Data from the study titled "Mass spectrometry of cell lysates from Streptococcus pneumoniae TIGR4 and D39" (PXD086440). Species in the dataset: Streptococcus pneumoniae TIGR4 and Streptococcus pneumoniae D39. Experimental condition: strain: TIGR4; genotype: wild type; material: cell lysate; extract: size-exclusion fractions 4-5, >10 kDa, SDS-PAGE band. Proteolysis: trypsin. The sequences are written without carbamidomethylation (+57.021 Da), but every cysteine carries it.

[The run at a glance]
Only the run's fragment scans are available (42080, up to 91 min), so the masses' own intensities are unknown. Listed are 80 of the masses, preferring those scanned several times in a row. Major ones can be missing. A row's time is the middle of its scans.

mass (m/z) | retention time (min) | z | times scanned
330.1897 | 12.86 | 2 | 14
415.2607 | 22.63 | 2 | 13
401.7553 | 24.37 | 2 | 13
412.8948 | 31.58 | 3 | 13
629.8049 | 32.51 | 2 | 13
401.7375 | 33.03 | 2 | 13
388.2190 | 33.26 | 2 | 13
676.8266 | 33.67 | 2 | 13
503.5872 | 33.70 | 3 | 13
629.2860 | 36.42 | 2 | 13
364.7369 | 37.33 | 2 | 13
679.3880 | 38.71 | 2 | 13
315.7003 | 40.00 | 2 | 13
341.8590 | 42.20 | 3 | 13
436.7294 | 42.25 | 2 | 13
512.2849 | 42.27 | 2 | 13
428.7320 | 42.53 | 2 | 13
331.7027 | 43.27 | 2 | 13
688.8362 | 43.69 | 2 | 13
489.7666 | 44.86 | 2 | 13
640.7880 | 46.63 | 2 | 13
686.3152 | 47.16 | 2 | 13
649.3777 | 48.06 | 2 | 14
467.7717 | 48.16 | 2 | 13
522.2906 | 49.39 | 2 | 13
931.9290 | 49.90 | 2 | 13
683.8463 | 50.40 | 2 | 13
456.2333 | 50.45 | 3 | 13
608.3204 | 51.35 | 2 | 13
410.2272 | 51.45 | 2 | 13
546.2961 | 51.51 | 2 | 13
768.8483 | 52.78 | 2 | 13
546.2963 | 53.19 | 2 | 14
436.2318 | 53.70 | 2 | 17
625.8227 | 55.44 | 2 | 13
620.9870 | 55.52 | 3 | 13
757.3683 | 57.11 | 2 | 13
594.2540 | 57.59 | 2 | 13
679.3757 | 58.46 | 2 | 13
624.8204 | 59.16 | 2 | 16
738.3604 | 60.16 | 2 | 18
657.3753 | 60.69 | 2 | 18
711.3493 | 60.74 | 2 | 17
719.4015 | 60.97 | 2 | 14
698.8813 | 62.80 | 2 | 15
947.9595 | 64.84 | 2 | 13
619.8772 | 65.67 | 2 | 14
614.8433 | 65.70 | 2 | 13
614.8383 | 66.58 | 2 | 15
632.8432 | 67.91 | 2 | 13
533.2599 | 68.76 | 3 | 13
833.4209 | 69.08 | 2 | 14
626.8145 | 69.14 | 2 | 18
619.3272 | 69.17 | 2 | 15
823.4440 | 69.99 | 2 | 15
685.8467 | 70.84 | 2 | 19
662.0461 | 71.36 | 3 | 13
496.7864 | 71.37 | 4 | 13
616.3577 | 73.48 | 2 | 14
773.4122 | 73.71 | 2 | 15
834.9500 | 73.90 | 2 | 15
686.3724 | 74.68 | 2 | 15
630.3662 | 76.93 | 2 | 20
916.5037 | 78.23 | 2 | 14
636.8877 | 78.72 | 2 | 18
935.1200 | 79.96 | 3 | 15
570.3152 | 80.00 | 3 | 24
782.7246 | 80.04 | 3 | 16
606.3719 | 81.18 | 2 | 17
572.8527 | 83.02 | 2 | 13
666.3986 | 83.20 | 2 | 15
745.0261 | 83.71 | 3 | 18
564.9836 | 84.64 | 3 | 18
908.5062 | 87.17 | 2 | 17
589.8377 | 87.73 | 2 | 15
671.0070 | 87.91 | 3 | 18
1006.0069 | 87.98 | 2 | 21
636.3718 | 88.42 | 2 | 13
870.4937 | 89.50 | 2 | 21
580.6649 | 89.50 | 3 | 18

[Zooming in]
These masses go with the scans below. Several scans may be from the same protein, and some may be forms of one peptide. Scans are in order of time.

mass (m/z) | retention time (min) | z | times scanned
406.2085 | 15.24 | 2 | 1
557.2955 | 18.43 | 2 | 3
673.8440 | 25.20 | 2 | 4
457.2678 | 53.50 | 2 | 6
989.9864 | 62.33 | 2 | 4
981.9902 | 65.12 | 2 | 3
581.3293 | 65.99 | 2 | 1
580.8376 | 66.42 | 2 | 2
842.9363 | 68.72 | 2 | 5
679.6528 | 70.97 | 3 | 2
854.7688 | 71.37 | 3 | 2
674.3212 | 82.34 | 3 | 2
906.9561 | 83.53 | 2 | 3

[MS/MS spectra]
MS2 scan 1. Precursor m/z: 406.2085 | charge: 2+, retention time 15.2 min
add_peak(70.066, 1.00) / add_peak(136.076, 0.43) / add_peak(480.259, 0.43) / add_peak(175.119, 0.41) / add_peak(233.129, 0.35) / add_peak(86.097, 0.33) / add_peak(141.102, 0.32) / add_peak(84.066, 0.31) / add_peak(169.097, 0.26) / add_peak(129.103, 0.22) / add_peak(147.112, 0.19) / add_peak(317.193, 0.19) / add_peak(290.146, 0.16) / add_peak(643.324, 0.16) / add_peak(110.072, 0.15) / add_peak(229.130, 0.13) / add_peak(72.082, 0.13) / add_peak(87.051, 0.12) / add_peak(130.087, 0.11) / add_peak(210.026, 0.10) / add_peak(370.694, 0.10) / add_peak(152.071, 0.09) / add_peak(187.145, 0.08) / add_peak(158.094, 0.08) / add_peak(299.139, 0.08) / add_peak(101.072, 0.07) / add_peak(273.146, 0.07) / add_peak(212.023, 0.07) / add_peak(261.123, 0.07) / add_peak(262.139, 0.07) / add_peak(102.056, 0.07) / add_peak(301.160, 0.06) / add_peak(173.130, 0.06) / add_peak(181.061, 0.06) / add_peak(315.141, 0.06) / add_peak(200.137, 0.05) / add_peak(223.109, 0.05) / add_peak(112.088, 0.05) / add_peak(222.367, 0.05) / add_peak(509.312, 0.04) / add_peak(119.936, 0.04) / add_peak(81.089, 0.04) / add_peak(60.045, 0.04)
Putative peptide: APYYAAR
Estimated probability: 0.98
Peaks accounted for:
| m/z | ion |
|---|---|
| 175.119 | y_1+ |
| 317.193 | y_3+ |
| 480.259 | y_4+ |
| 643.324 | y_5+ |
| 370.694 | y_6++ |
| 169.097 | b_2+ |
| 158.094 | y_1-NH3+ |
| 229.130 | y_2-NH3+ |
| 141.102 | a_2+ |
| 233.129 | int PY-CO |
| 261.123 | int PY |
| 70.066 | imm(P) |
| 112.088 | imm(R-NH3) |
| 136.076 | imm(Y) |

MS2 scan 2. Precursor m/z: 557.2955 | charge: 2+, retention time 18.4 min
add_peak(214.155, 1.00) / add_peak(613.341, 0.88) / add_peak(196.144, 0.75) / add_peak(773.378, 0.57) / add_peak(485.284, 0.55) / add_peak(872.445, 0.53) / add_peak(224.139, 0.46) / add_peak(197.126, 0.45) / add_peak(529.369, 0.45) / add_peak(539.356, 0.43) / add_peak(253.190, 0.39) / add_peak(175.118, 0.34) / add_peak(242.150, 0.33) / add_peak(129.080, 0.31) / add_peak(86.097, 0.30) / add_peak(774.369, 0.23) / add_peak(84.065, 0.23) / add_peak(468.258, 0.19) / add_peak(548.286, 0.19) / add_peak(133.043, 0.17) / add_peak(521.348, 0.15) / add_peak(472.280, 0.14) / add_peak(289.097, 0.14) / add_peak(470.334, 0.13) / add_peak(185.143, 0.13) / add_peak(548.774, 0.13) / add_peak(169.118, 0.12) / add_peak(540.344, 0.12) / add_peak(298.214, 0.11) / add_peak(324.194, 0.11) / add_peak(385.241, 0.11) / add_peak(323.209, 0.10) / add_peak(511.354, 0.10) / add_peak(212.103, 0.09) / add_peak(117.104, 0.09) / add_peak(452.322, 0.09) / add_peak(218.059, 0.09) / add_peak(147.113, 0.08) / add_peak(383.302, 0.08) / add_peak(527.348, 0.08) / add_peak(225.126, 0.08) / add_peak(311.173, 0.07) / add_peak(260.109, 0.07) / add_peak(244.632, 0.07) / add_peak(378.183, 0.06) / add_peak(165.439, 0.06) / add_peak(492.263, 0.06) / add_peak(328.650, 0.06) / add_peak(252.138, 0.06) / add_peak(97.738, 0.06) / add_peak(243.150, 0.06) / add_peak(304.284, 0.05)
Putative peptide: QIVCGAPNVR
Estimated probability: 0.99
Peaks accounted for:
| m/z | ion |
|---|---|
| 175.118 | y_1+ |
| 485.284 | y_4+ |
| 613.341 | y_6+ |
| 773.378 | y_7+ |
| 872.445 | y_8+ |
| 242.150 | b_2+ |
| 468.258 | y_4-NH3+ |
| 224.139 | b_2-H2O+ |
| 225.126 | b_2-NH3+ |
| 323.209 | b_3-H2O+ |
| 324.194 | b_3-NH3+ |
| 214.155 | a_2+ |
| 548.286 | p-H2O++ |
| 548.774 | p-NH3++ |
| 212.103 | int PN |
| 218.059 | int CG |
| 289.097 | int CGA |
| 311.173 | int PNV |
| 86.097 | imm(L/I) |
| 133.043 | imm(C(cam)) |

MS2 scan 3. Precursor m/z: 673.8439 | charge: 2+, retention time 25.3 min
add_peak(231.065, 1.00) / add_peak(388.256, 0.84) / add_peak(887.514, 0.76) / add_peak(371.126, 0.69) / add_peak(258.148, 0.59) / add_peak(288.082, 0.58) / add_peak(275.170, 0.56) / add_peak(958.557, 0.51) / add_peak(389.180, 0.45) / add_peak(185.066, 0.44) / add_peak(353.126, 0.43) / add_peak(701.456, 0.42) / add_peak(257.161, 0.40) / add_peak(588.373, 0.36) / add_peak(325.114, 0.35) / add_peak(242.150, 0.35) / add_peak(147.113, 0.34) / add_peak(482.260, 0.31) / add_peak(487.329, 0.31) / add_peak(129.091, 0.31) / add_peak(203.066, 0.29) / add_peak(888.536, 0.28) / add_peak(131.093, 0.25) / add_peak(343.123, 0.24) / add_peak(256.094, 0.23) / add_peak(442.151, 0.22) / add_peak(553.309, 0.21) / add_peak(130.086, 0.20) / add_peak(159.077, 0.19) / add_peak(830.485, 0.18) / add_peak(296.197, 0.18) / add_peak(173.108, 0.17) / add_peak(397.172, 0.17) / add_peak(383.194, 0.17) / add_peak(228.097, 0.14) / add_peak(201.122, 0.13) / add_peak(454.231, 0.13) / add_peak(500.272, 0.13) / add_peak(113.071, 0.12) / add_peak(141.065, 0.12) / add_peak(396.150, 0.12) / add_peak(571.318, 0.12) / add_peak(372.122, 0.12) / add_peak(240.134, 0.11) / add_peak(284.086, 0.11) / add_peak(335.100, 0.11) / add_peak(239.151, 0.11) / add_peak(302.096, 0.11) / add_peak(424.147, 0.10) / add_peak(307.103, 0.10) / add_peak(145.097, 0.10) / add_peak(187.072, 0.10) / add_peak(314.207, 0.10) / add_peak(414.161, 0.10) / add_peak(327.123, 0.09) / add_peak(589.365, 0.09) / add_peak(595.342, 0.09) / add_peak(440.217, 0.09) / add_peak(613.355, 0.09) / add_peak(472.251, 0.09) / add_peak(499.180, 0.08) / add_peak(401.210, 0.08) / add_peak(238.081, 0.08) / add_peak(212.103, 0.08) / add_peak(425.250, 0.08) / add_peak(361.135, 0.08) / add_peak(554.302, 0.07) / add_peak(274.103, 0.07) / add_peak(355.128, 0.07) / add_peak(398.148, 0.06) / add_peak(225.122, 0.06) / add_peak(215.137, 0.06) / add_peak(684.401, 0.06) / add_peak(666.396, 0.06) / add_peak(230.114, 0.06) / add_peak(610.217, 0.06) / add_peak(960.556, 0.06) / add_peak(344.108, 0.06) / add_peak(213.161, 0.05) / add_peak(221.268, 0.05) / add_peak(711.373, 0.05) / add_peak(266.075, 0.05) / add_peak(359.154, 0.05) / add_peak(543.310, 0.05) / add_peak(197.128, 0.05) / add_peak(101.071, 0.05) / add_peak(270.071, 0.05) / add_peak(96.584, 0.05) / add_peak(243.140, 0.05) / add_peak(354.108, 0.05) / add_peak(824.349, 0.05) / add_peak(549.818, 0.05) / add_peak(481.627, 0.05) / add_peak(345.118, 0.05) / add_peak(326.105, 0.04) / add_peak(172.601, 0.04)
Putative peptide: DDGTAGELTVIQK
Estimated probability: 0.99
Peaks accounted for:
| m/z | ion |
|---|---|
| 147.113 | y_1+ |
| 275.170 | y_2+ |
| 388.256 | y_3+ |
| 487.329 | y_4+ |
| 588.373 | y_5+ |
| 701.456 | y_6+ |
| 830.485 | y_7+ |
| 887.514 | y_8+ |
| 958.557 | y_9+ |
| 231.065 | b_2+ |
| 288.082 | b_3+ |
| 130.086 | y_1-NH3+ |
| 257.161 | y_2-H2O+ |
| 258.148 | y_2-NH3+ |
| 549.818 | y_11-H2O++ |
| 270.071 | b_3-H2O+ |
| 371.126 | b_4-H2O+ |
| 442.151 | b_5-H2O+ |
| 499.180 | b_6-H2O+ |
| 203.066 | a_2+ |
| 141.065 | int GT-H2O |
| 159.077 | int GT |
| 187.072 | int GE |
| 197.128 | int LT-H2O |
| 201.122 | int TV |
| 212.103 | int GTA-H2O |
| 213.161 | int VI |
| 215.137 | int LT |
| 230.114 | int GTA |
| 242.150 | int IQ |
| 256.094 | int DGT-H2O |
| 274.103 | int DGT |
| 296.197 | int LTV-H2O |
| 314.207 | int LTV |
| 359.154 | int TAGE |
| 101.071 | imm(Q) |

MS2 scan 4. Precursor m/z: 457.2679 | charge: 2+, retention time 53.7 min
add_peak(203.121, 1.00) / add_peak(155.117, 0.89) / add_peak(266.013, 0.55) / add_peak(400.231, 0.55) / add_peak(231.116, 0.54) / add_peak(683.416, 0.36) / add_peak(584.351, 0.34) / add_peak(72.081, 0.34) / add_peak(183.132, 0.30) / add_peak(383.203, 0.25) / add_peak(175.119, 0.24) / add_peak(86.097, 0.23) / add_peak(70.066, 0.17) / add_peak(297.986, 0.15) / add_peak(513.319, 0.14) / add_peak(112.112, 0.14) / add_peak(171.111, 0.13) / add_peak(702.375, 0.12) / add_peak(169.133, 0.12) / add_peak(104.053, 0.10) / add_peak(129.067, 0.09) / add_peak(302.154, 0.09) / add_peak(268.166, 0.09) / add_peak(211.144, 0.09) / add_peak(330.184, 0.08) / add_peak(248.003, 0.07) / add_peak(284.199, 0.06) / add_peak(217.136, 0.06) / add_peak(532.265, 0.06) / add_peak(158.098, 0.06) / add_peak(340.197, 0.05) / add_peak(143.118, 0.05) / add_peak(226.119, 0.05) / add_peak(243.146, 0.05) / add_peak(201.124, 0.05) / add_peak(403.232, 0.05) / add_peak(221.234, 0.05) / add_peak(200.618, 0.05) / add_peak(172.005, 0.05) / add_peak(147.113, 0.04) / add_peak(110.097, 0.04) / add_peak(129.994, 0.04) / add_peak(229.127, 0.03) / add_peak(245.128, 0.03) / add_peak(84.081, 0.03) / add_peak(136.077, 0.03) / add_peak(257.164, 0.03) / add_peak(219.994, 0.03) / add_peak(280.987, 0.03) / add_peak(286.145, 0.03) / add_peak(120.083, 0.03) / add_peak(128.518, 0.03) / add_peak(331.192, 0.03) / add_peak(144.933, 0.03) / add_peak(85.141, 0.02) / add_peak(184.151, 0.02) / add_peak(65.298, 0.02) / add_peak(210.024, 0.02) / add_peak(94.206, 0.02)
Putative peptide: VMVALPGAR
Estimated probability: 0.99
Peaks accounted for:
| m/z | ion |
|---|---|
| 175.119 | y_1+ |
| 400.231 | y_4+ |
| 200.618 | y_4++ |
| 513.319 | y_5+ |
| 257.164 | y_5++ |
| 584.351 | y_6+ |
| 683.416 | y_7+ |
| 231.116 | b_2+ |
| 330.184 | b_3+ |
| 229.127 | y_2-NH3+ |
| 383.203 | y_4-NH3+ |
| 203.121 | a_2+ |
| 129.067 | int GA |
| 143.118 | int VA-CO |
| 171.111 | int VA |
| 211.144 | int LP |
| 226.119 | int PGA |
| 268.166 | int LPG |
| 284.199 | int VAL |
| 302.154 | int MVA |
| 70.066 | imm(P) |
| 72.081 | imm(V) |
| 86.097 | imm(L/I) |
| 104.053 | imm(M) |

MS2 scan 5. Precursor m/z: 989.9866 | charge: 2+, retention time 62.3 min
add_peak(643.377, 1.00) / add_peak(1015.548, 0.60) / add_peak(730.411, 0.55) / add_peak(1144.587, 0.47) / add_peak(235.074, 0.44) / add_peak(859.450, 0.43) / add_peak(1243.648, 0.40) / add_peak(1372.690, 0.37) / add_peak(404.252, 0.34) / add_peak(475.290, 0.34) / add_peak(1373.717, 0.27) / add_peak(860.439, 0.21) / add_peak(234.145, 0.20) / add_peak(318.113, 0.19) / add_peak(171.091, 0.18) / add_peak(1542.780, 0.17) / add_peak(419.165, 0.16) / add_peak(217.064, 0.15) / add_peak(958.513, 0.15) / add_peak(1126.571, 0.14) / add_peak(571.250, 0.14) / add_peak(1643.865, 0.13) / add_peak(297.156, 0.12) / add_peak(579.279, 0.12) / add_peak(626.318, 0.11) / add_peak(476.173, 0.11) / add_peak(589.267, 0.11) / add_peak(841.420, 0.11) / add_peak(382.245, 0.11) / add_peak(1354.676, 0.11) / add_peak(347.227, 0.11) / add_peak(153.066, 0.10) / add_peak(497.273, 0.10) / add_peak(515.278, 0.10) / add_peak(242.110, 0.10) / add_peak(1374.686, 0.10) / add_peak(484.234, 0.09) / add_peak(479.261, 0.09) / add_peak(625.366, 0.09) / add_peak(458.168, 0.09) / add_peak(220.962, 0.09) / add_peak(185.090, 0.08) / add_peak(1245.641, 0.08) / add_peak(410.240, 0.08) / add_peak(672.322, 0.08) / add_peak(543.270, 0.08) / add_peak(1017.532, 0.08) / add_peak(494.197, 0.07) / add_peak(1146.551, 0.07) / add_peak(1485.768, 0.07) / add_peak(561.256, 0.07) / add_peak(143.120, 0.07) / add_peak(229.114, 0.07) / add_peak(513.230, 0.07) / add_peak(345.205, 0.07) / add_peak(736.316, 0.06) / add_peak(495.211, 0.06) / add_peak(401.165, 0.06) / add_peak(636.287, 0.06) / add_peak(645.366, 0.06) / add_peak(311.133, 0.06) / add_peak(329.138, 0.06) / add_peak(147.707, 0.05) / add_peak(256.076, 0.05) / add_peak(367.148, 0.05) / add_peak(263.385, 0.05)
Putative peptide: M(+15.99)STTGIEVEGVESPAAGLSK
Estimated probability: 0.99
Peaks accounted for:
| m/z | ion |
|---|---|
| 234.145 | y_2+ |
| 347.227 | y_3+ |
| 404.252 | y_4+ |
| 475.290 | y_5+ |
| 643.377 | y_7+ |
| 730.411 | y_8+ |
| 859.450 | y_9+ |
| 958.513 | y_10+ |
| 1015.548 | y_11+ |
| 1144.587 | y_12+ |
| 1243.648 | y_13+ |
| 1372.690 | y_14+ |
| 1485.768 | y_15+ |
| 1542.780 | y_16+ |
| 1643.865 | y_17+ |
| 235.074 | b_2+ |
| 494.197 | b_5+ |
| 736.316 | b_7+ |
| 625.366 | y_7-H2O+ |
| 1126.571 | y_12-H2O+ |
| 1354.676 | y_14-H2O+ |
| 217.064 | b_2-H2O+ |
| 318.113 | b_3-H2O+ |
| 419.165 | b_4-H2O+ |
| 476.173 | b_5-H2O+ |
| 589.267 | b_6-H2O+ |
| 672.322 | b_7-CH4SO+ |
| 185.090 | int SP |
| 297.156 | int PAAG |
| 410.240 | int PAAGL |
| 497.273 | int PAAGLS |

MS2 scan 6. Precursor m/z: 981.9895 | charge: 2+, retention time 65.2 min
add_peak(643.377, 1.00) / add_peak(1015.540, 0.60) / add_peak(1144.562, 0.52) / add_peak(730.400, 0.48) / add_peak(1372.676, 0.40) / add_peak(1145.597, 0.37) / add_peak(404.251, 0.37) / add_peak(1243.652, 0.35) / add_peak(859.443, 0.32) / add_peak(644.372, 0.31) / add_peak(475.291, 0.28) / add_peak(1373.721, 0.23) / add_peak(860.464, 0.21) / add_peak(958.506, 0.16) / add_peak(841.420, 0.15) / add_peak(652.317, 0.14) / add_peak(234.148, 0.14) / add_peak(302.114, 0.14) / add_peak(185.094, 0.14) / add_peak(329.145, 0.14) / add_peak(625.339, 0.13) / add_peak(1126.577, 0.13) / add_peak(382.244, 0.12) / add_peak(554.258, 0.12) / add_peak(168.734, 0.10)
Relative to scan 5, the neutral mass is about 15.99 Da lighter. Shared peaks include scan 5's y_7+, y_8+, y_9+, y_10+, y_11+, y_12+, y_13+ and y_14+.
Putative peptide: MSTTGIEVEGVESPAAGLSK
Estimated probability: 0.99
Peaks accounted for:
| m/z | ion |
|---|---|
| 234.148 | y_2+ |
| 404.251 | y_4+ |
| 475.291 | y_5+ |
| 643.377 | y_7+ |
| 730.400 | y_8+ |
| 859.443 | y_9+ |
| 958.506 | y_10+ |
| 1015.540 | y_11+ |
| 1144.562 | y_12+ |
| 1243.652 | y_13+ |
| 1372.676 | y_14+ |
| 1126.577 | y_12-H2O+ |
| 302.114 | b_3-H2O+ |
| 185.094 | int SP |

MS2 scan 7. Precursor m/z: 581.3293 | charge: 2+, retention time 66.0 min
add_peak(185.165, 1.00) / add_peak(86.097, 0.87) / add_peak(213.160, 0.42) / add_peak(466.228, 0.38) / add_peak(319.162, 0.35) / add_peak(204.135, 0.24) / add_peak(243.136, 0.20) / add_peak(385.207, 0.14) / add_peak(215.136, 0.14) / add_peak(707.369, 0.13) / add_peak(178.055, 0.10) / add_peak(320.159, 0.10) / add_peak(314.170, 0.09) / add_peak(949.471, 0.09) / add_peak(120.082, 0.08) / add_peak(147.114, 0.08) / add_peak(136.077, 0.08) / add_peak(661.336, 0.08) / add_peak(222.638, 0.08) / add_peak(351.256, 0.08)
Putative peptide: VILEAAVFN(+0.98)GK
Estimated probability: 0.98
Peaks accounted for:
| m/z | ion |
|---|---|
| 147.114 | y_1+ |
| 204.135 | y_2+ |
| 319.162 | y_3+ |
| 466.228 | y_4+ |
| 707.369 | y_7+ |
| 213.160 | b_2+ |
| 185.165 | a_2+ |
| 243.136 | int LE |
| 314.170 | int LEA |
| 385.207 | int LEAA |
| 86.097 | imm(L/I) |
| 120.082 | imm(F) |

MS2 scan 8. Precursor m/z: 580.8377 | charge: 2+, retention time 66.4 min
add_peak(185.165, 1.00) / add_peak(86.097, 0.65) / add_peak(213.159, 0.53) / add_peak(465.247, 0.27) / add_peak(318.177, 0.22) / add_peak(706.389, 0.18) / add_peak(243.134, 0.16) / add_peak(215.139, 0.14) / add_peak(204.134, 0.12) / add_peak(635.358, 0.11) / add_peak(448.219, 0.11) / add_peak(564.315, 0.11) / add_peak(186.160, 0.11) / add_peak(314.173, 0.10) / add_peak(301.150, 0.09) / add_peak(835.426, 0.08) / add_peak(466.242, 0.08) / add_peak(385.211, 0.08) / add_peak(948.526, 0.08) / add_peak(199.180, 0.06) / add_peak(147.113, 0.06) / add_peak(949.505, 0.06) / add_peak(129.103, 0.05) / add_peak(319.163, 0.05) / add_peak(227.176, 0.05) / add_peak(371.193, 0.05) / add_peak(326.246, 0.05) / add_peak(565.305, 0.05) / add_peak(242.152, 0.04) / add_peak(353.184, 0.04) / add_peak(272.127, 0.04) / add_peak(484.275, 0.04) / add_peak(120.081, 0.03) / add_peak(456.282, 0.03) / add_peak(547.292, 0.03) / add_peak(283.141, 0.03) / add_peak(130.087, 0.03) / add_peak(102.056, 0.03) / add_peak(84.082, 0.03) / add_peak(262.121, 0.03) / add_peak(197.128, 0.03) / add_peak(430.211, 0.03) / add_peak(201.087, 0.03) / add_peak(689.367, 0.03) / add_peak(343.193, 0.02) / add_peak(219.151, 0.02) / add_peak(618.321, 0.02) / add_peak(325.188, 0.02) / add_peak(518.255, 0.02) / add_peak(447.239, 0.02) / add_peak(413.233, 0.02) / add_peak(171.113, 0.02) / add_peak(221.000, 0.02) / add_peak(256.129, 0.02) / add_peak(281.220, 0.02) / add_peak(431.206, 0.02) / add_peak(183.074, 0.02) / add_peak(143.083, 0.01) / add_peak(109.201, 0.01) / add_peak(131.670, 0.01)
Against scan 7, the neutral mass is about 0.98 Da lighter. The peaks in common include that scan's b_2+, y_1+ and y_2+. Shifted by that mass: that scan's y_3+ to 318.177, y_4+ to 465.247, y_7+ to 706.389.
Putative peptide: VILEAAVFNGK
Estimated probability: 0.99
Peaks accounted for:
| m/z | ion |
|---|---|
| 147.113 | y_1+ |
| 204.134 | y_2+ |
| 318.177 | y_3+ |
| 465.247 | y_4+ |
| 564.315 | y_5+ |
| 635.358 | y_6+ |
| 706.389 | y_7+ |
| 835.426 | y_8+ |
| 948.526 | y_9+ |
| 213.159 | b_2+ |
| 326.246 | b_3+ |
| 129.103 | y_1-H2O+ |
| 130.087 | y_1-NH3+ |
| 301.150 | y_3-NH3+ |
| 448.219 | y_4-NH3+ |
| 547.292 | y_5-NH3+ |
| 618.321 | y_6-NH3+ |
| 689.367 | y_7-NH3+ |
| 466.242 | y_9-NH3++ |
| 185.165 | a_2+ |
| 143.083 | int AA |
| 171.113 | int AV |
| 199.180 | int IL-CO |
| 201.087 | int EA |
| 215.139 | int LE-CO |
| 227.176 | int IL |
| 242.152 | int AAV |
| 243.134 | int LE |
| 262.121 | int FN |
| 272.127 | int EAA |
| 314.173 | int LEA |
| 371.193 | int EAAV |
| 385.211 | int LEAA |
| 84.082 | imm(K-NH3) |
| 86.097 | imm(L/I) |
| 102.056 | imm(E) |
| 120.081 | imm(F) |

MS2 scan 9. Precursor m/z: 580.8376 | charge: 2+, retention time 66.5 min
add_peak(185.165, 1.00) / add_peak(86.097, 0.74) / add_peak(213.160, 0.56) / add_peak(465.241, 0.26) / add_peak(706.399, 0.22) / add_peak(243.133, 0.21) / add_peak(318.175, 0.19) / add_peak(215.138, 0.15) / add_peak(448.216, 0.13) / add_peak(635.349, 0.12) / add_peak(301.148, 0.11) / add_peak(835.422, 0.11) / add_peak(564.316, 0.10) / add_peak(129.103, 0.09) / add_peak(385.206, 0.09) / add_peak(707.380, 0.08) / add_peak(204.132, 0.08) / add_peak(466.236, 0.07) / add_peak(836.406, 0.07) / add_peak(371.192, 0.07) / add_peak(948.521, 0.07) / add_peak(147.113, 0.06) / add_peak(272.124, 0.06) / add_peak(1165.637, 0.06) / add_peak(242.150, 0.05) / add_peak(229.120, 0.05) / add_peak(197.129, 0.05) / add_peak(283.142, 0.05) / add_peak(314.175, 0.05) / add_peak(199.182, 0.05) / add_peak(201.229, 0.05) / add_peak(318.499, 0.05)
The same precursor as scan 8 and at about the same time. The peaks in common include scan 8's y_2+, y_3+, y_4+, y_5+, y_6+, y_7+, y_8+ and y_9+.
Putative peptide: VILEAAVFNGK
Estimated probability: 0.99
Peaks accounted for:
| m/z | ion |
|---|---|
| 147.113 | y_1+ |
| 204.132 | y_2+ |
| 318.175 | y_3+ |
| 465.241 | y_4+ |
| 564.316 | y_5+ |
| 635.349 | y_6+ |
| 706.399 | y_7+ |
| 835.422 | y_8+ |
| 948.521 | y_9+ |
| 213.160 | b_2+ |
| 129.103 | y_1-H2O+ |
| 301.148 | y_3-NH3+ |
| 448.216 | y_4-NH3+ |
| 185.165 | a_2+ |
| 215.138 | int LE-CO |
| 242.150 | int AAV |
| 243.133 | int LE |
| 272.124 | int EAA |
| 371.192 | int EAAV |
| 385.206 | int LEAA |
| 86.097 | imm(L/I) |

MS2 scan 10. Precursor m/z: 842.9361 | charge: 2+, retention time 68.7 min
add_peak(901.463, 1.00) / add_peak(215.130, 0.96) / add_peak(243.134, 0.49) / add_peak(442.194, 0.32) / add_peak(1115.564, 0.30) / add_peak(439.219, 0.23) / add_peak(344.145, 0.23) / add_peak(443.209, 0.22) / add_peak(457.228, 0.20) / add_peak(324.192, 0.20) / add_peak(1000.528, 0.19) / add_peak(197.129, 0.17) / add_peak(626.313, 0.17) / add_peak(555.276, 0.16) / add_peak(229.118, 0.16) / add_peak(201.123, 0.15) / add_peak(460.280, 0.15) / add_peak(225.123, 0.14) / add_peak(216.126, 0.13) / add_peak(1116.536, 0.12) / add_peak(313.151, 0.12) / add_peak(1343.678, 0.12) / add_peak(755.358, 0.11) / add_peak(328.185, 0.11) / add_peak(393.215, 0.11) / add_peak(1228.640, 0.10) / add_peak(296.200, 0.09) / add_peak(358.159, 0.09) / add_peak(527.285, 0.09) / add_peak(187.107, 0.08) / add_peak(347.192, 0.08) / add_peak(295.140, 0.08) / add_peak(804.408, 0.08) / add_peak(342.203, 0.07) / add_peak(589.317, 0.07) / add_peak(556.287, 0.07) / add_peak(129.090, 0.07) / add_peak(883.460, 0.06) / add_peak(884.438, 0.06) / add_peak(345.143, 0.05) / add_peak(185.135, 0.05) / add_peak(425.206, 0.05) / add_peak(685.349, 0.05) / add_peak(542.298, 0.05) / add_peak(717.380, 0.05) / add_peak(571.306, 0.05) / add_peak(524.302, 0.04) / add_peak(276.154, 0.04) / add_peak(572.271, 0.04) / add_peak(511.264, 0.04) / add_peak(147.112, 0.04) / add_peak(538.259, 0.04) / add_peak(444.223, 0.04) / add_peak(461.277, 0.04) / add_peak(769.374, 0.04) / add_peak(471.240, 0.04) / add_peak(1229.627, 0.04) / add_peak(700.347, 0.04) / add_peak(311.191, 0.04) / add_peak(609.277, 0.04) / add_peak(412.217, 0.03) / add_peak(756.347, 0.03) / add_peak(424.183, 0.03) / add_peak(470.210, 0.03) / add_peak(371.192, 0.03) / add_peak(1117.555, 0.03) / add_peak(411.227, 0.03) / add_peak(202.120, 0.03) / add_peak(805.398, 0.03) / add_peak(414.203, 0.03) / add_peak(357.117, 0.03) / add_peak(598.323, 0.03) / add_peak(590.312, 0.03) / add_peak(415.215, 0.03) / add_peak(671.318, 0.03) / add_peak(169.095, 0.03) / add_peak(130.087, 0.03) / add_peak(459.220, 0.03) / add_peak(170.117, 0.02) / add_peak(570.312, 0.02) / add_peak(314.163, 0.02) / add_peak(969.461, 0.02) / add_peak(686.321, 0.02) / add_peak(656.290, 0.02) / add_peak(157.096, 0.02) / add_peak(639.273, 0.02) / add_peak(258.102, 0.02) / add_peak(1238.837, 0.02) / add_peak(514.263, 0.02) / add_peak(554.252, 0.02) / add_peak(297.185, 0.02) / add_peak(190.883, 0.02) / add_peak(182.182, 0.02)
Putative peptide: ELVDIDVPSQELAEK
Estimated probability: 0.99
Peaks accounted for:
| m/z | ion |
|---|---|
| 147.112 | y_1+ |
| 276.154 | y_2+ |
| 347.192 | y_3+ |
| 460.280 | y_4+ |
| 589.317 | y_5+ |
| 717.380 | y_6+ |
| 804.408 | y_7+ |
| 901.463 | y_8+ |
| 1000.528 | y_9+ |
| 1115.564 | y_10+ |
| 1228.640 | y_11+ |
| 1343.678 | y_12+ |
| 243.134 | b_2+ |
| 342.203 | b_3+ |
| 457.228 | b_4+ |
| 570.312 | b_5+ |
| 685.349 | b_6+ |
| 130.087 | y_1-NH3+ |
| 571.306 | y_5-H2O+ |
| 700.347 | y_6-NH3+ |
| 883.460 | y_8-H2O+ |
| 884.438 | y_8-NH3+ |
| 225.123 | b_2-H2O+ |
| 324.192 | b_3-H2O+ |
| 439.219 | b_4-H2O+ |
| 197.129 | int VP |
| 201.123 | int DI-CO |
| 229.118 | int DI |
| 295.140 | int PSQ-H2O |
| 313.151 | int PSQ |
| 328.185 | int LVD |
| 344.145 | int DID |
| 345.143 | int SQE |
| 371.192 | int QEL |
| 412.217 | int VPSQ |
| 442.194 | int PSQE |
| 555.276 | int PSQEL |
| 626.313 | int PSQELA |

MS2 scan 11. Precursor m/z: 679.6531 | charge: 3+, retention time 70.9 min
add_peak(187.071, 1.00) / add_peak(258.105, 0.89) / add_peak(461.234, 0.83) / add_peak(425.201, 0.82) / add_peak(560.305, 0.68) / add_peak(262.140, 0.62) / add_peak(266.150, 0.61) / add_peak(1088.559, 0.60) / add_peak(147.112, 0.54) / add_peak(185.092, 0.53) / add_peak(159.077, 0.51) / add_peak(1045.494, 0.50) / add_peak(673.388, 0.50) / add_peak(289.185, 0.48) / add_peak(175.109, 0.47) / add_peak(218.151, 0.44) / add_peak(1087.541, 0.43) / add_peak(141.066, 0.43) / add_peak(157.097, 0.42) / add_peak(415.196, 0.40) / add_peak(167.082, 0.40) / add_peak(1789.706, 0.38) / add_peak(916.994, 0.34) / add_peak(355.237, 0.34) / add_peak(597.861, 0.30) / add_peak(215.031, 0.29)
Putative peptide: ADALSM(+15.99)CGVAHEVAAIYDK
Estimated probability: 0.90
Peaks accounted for:
| m/z | ion |
|---|---|
| 147.112 | y_1+ |
| 262.140 | y_2+ |
| 425.201 | y_3+ |
| 187.071 | b_2+ |
| 258.105 | b_3+ |
| 159.077 | a_2+ |

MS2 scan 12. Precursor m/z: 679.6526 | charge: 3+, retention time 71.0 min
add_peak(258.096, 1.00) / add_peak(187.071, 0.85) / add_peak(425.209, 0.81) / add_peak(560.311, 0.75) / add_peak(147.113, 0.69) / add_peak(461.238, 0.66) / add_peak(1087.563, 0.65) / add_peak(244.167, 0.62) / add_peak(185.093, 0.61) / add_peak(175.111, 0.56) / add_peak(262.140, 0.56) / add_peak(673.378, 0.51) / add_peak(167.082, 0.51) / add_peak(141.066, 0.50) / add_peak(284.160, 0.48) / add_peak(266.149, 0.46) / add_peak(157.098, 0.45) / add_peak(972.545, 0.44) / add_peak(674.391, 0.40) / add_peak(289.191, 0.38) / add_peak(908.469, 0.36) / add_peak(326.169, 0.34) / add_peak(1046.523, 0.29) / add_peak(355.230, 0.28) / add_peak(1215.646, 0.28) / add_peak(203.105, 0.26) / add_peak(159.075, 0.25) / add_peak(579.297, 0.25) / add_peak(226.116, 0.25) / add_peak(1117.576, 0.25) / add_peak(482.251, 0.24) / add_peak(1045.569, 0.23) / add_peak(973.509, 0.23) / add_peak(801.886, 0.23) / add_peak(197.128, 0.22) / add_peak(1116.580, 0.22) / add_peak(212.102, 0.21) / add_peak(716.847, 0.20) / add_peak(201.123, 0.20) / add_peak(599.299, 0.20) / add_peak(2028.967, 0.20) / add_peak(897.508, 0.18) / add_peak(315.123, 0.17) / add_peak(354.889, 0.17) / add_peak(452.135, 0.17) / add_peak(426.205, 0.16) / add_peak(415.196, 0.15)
Same precursor as scan 11 and at about the same time. Shared peaks include that scan's b_2+, y_1+, y_2+ and y_3+.
Putative peptide: ADALSM(+15.99)CGVAHEVAAIYDK
Estimated probability: 0.90
Peaks accounted for:
| m/z | ion |
|---|---|
| 147.113 | y_1+ |
| 262.140 | y_2+ |
| 425.209 | y_3+ |
| 908.469 | y_8+ |
| 1116.580 | y_10+ |
| 1215.646 | y_11+ |
| 716.847 | y_13++ |
| 187.071 | b_2+ |
| 159.075 | a_2+ |
| 1117.576 | y_10+ isotope |

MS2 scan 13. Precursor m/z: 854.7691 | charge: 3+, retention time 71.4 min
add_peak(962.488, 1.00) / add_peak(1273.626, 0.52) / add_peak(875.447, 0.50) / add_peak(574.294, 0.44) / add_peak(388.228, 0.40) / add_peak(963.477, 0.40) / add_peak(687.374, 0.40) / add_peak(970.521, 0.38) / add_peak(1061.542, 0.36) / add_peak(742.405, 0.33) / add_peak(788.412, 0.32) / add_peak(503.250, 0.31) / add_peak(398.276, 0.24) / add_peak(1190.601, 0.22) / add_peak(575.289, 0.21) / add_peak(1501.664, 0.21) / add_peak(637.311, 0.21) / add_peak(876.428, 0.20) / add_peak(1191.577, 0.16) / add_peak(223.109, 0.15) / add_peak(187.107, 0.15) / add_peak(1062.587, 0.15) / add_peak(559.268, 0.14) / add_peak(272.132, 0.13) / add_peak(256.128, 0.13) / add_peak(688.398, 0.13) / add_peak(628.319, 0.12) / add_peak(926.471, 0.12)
Putative peptide: KGIVSAGELDTSDVEVSSTLADVNR
Estimated probability: 0.99
Peaks accounted for:
| m/z | ion |
|---|---|
| 388.228 | y_3+ |
| 503.250 | y_4+ |
| 574.294 | y_5+ |
| 687.374 | y_6+ |
| 788.412 | y_7+ |
| 875.447 | y_8+ |
| 962.488 | y_9+ |
| 1061.542 | y_10+ |
| 1190.601 | y_11+ |
| 398.276 | b_4+ |
| 742.405 | b_8+ |
| 970.521 | b_10+ |
| 1273.626 | b_13+ |
| 637.311 | b_13++ |
| 272.132 | y_2-NH3+ |
| 628.319 | b_13-H2O++ |
| 187.107 | int VS |

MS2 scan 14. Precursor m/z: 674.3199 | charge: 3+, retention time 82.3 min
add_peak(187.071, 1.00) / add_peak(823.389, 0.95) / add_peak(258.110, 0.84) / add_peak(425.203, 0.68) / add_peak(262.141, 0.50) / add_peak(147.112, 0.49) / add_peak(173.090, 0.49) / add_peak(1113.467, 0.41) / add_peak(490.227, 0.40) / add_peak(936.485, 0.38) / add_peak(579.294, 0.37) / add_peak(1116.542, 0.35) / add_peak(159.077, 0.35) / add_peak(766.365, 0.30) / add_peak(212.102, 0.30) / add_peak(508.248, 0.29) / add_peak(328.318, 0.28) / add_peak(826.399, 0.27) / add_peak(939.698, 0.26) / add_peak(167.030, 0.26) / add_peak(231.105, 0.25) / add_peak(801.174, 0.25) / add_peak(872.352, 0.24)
Relative to scan 12, this peptide measures about 16.00 Da lighter. Shared peaks include that scan's b_2+, y_1+, y_2+ and y_3+.
Putative peptide: ADALSMCGVAHEVAAIYDK
Estimated probability: 0.90
Peaks accounted for:
| m/z | ion |
|---|---|
| 147.112 | y_1+ |
| 262.141 | y_2+ |
| 425.203 | y_3+ |
| 187.071 | b_2+ |
| 258.110 | b_3+ |
| 1113.467 | b_11+ |
| 159.077 | a_2+ |

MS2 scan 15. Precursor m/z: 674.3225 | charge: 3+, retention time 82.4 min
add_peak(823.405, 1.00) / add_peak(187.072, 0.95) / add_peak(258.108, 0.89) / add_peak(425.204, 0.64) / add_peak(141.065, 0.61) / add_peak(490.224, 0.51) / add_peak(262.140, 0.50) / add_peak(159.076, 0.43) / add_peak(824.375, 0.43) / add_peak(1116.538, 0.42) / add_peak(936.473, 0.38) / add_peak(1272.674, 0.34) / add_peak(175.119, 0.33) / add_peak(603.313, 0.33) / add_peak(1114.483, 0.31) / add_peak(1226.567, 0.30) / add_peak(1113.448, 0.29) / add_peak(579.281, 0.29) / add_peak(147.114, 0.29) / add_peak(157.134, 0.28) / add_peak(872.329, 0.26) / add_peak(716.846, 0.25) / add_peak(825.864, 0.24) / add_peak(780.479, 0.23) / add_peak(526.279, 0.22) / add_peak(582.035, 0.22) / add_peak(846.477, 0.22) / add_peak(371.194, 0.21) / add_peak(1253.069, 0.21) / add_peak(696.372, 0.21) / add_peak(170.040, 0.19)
The same precursor as scan 14 and at about the same time. Recurring here: scan 14's b_2+, b_3+, y_1+, y_2+ and y_3+.
Putative peptide: ADALSMCGVAHEVAAIYDK
Estimated probability: 0.90
Peaks accounted for:
| m/z | ion |
|---|---|
| 147.114 | y_1+ |
| 262.140 | y_2+ |
| 425.204 | y_3+ |
| 1272.674 | y_12+ |
| 716.846 | y_13++ |
| 187.072 | b_2+ |
| 258.108 | b_3+ |
| 371.194 | b_4+ |
| 159.076 | a_2+ |

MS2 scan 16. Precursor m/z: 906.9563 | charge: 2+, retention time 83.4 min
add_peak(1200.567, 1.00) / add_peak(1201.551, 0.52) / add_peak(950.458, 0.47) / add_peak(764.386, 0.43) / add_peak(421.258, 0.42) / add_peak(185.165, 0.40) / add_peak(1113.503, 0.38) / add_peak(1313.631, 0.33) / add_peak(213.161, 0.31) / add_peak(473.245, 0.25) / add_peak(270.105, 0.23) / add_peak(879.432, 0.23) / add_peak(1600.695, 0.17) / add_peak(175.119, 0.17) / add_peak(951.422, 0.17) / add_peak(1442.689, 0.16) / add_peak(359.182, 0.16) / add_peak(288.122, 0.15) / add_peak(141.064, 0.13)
Putative peptide: VLGTELSYADVEDVFR
Estimated probability: 0.99
Peaks accounted for:
| m/z | ion |
|---|---|
| 175.119 | y_1+ |
| 421.258 | y_3+ |
| 764.386 | y_6+ |
| 879.432 | y_7+ |
| 950.458 | y_8+ |
| 1113.503 | y_9+ |
| 1200.567 | y_10+ |
| 1313.631 | y_11+ |
| 1442.689 | y_12+ |
| 213.161 | b_2+ |
| 185.165 | a_2+ |
| 288.122 | int GTE |

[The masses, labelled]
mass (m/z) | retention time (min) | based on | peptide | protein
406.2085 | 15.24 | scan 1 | APYYAAR | pheT
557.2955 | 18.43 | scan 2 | QIVCGAPNVR | pheT
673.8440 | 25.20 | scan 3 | DDGTAGELTVIQK | a variant or close relative of pheT
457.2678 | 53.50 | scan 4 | VMVALPGAR | pheT
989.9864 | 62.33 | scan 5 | M(+15.99)STTGIEVEGVESPAAGLSK | pheT
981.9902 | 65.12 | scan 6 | MSTTGIEVEGVESPAAGLSK | pheT
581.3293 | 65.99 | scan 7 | VILEAAVFN(+0.98)GK | a variant or close relative of pheT
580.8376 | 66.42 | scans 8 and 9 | VILEAAVFNGK | a variant or close relative of pheT
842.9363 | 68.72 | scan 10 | ELVDIDVPSQELAEK | pheT
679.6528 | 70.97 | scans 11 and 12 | ADALSM(+15.99)CGVAHEVAAIYDK | pheT
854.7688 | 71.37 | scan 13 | KGIVSAGELDTSDVEVSSTLADVNR | pheT
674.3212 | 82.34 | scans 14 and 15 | ADALSMCGVAHEVAAIYDK | pheT
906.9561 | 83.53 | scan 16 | VLGTELSYADVEDVFR | pheT

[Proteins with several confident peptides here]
- Scans 1, 2, 3, 4, 5, 6, 7, 8, 9, 10, 11, 12, 13, 14, 15 and 16: 10 peptides of Phenylalanine--tRNA ligase beta subunit (pheT, Q8DQT6) or of its close relatives.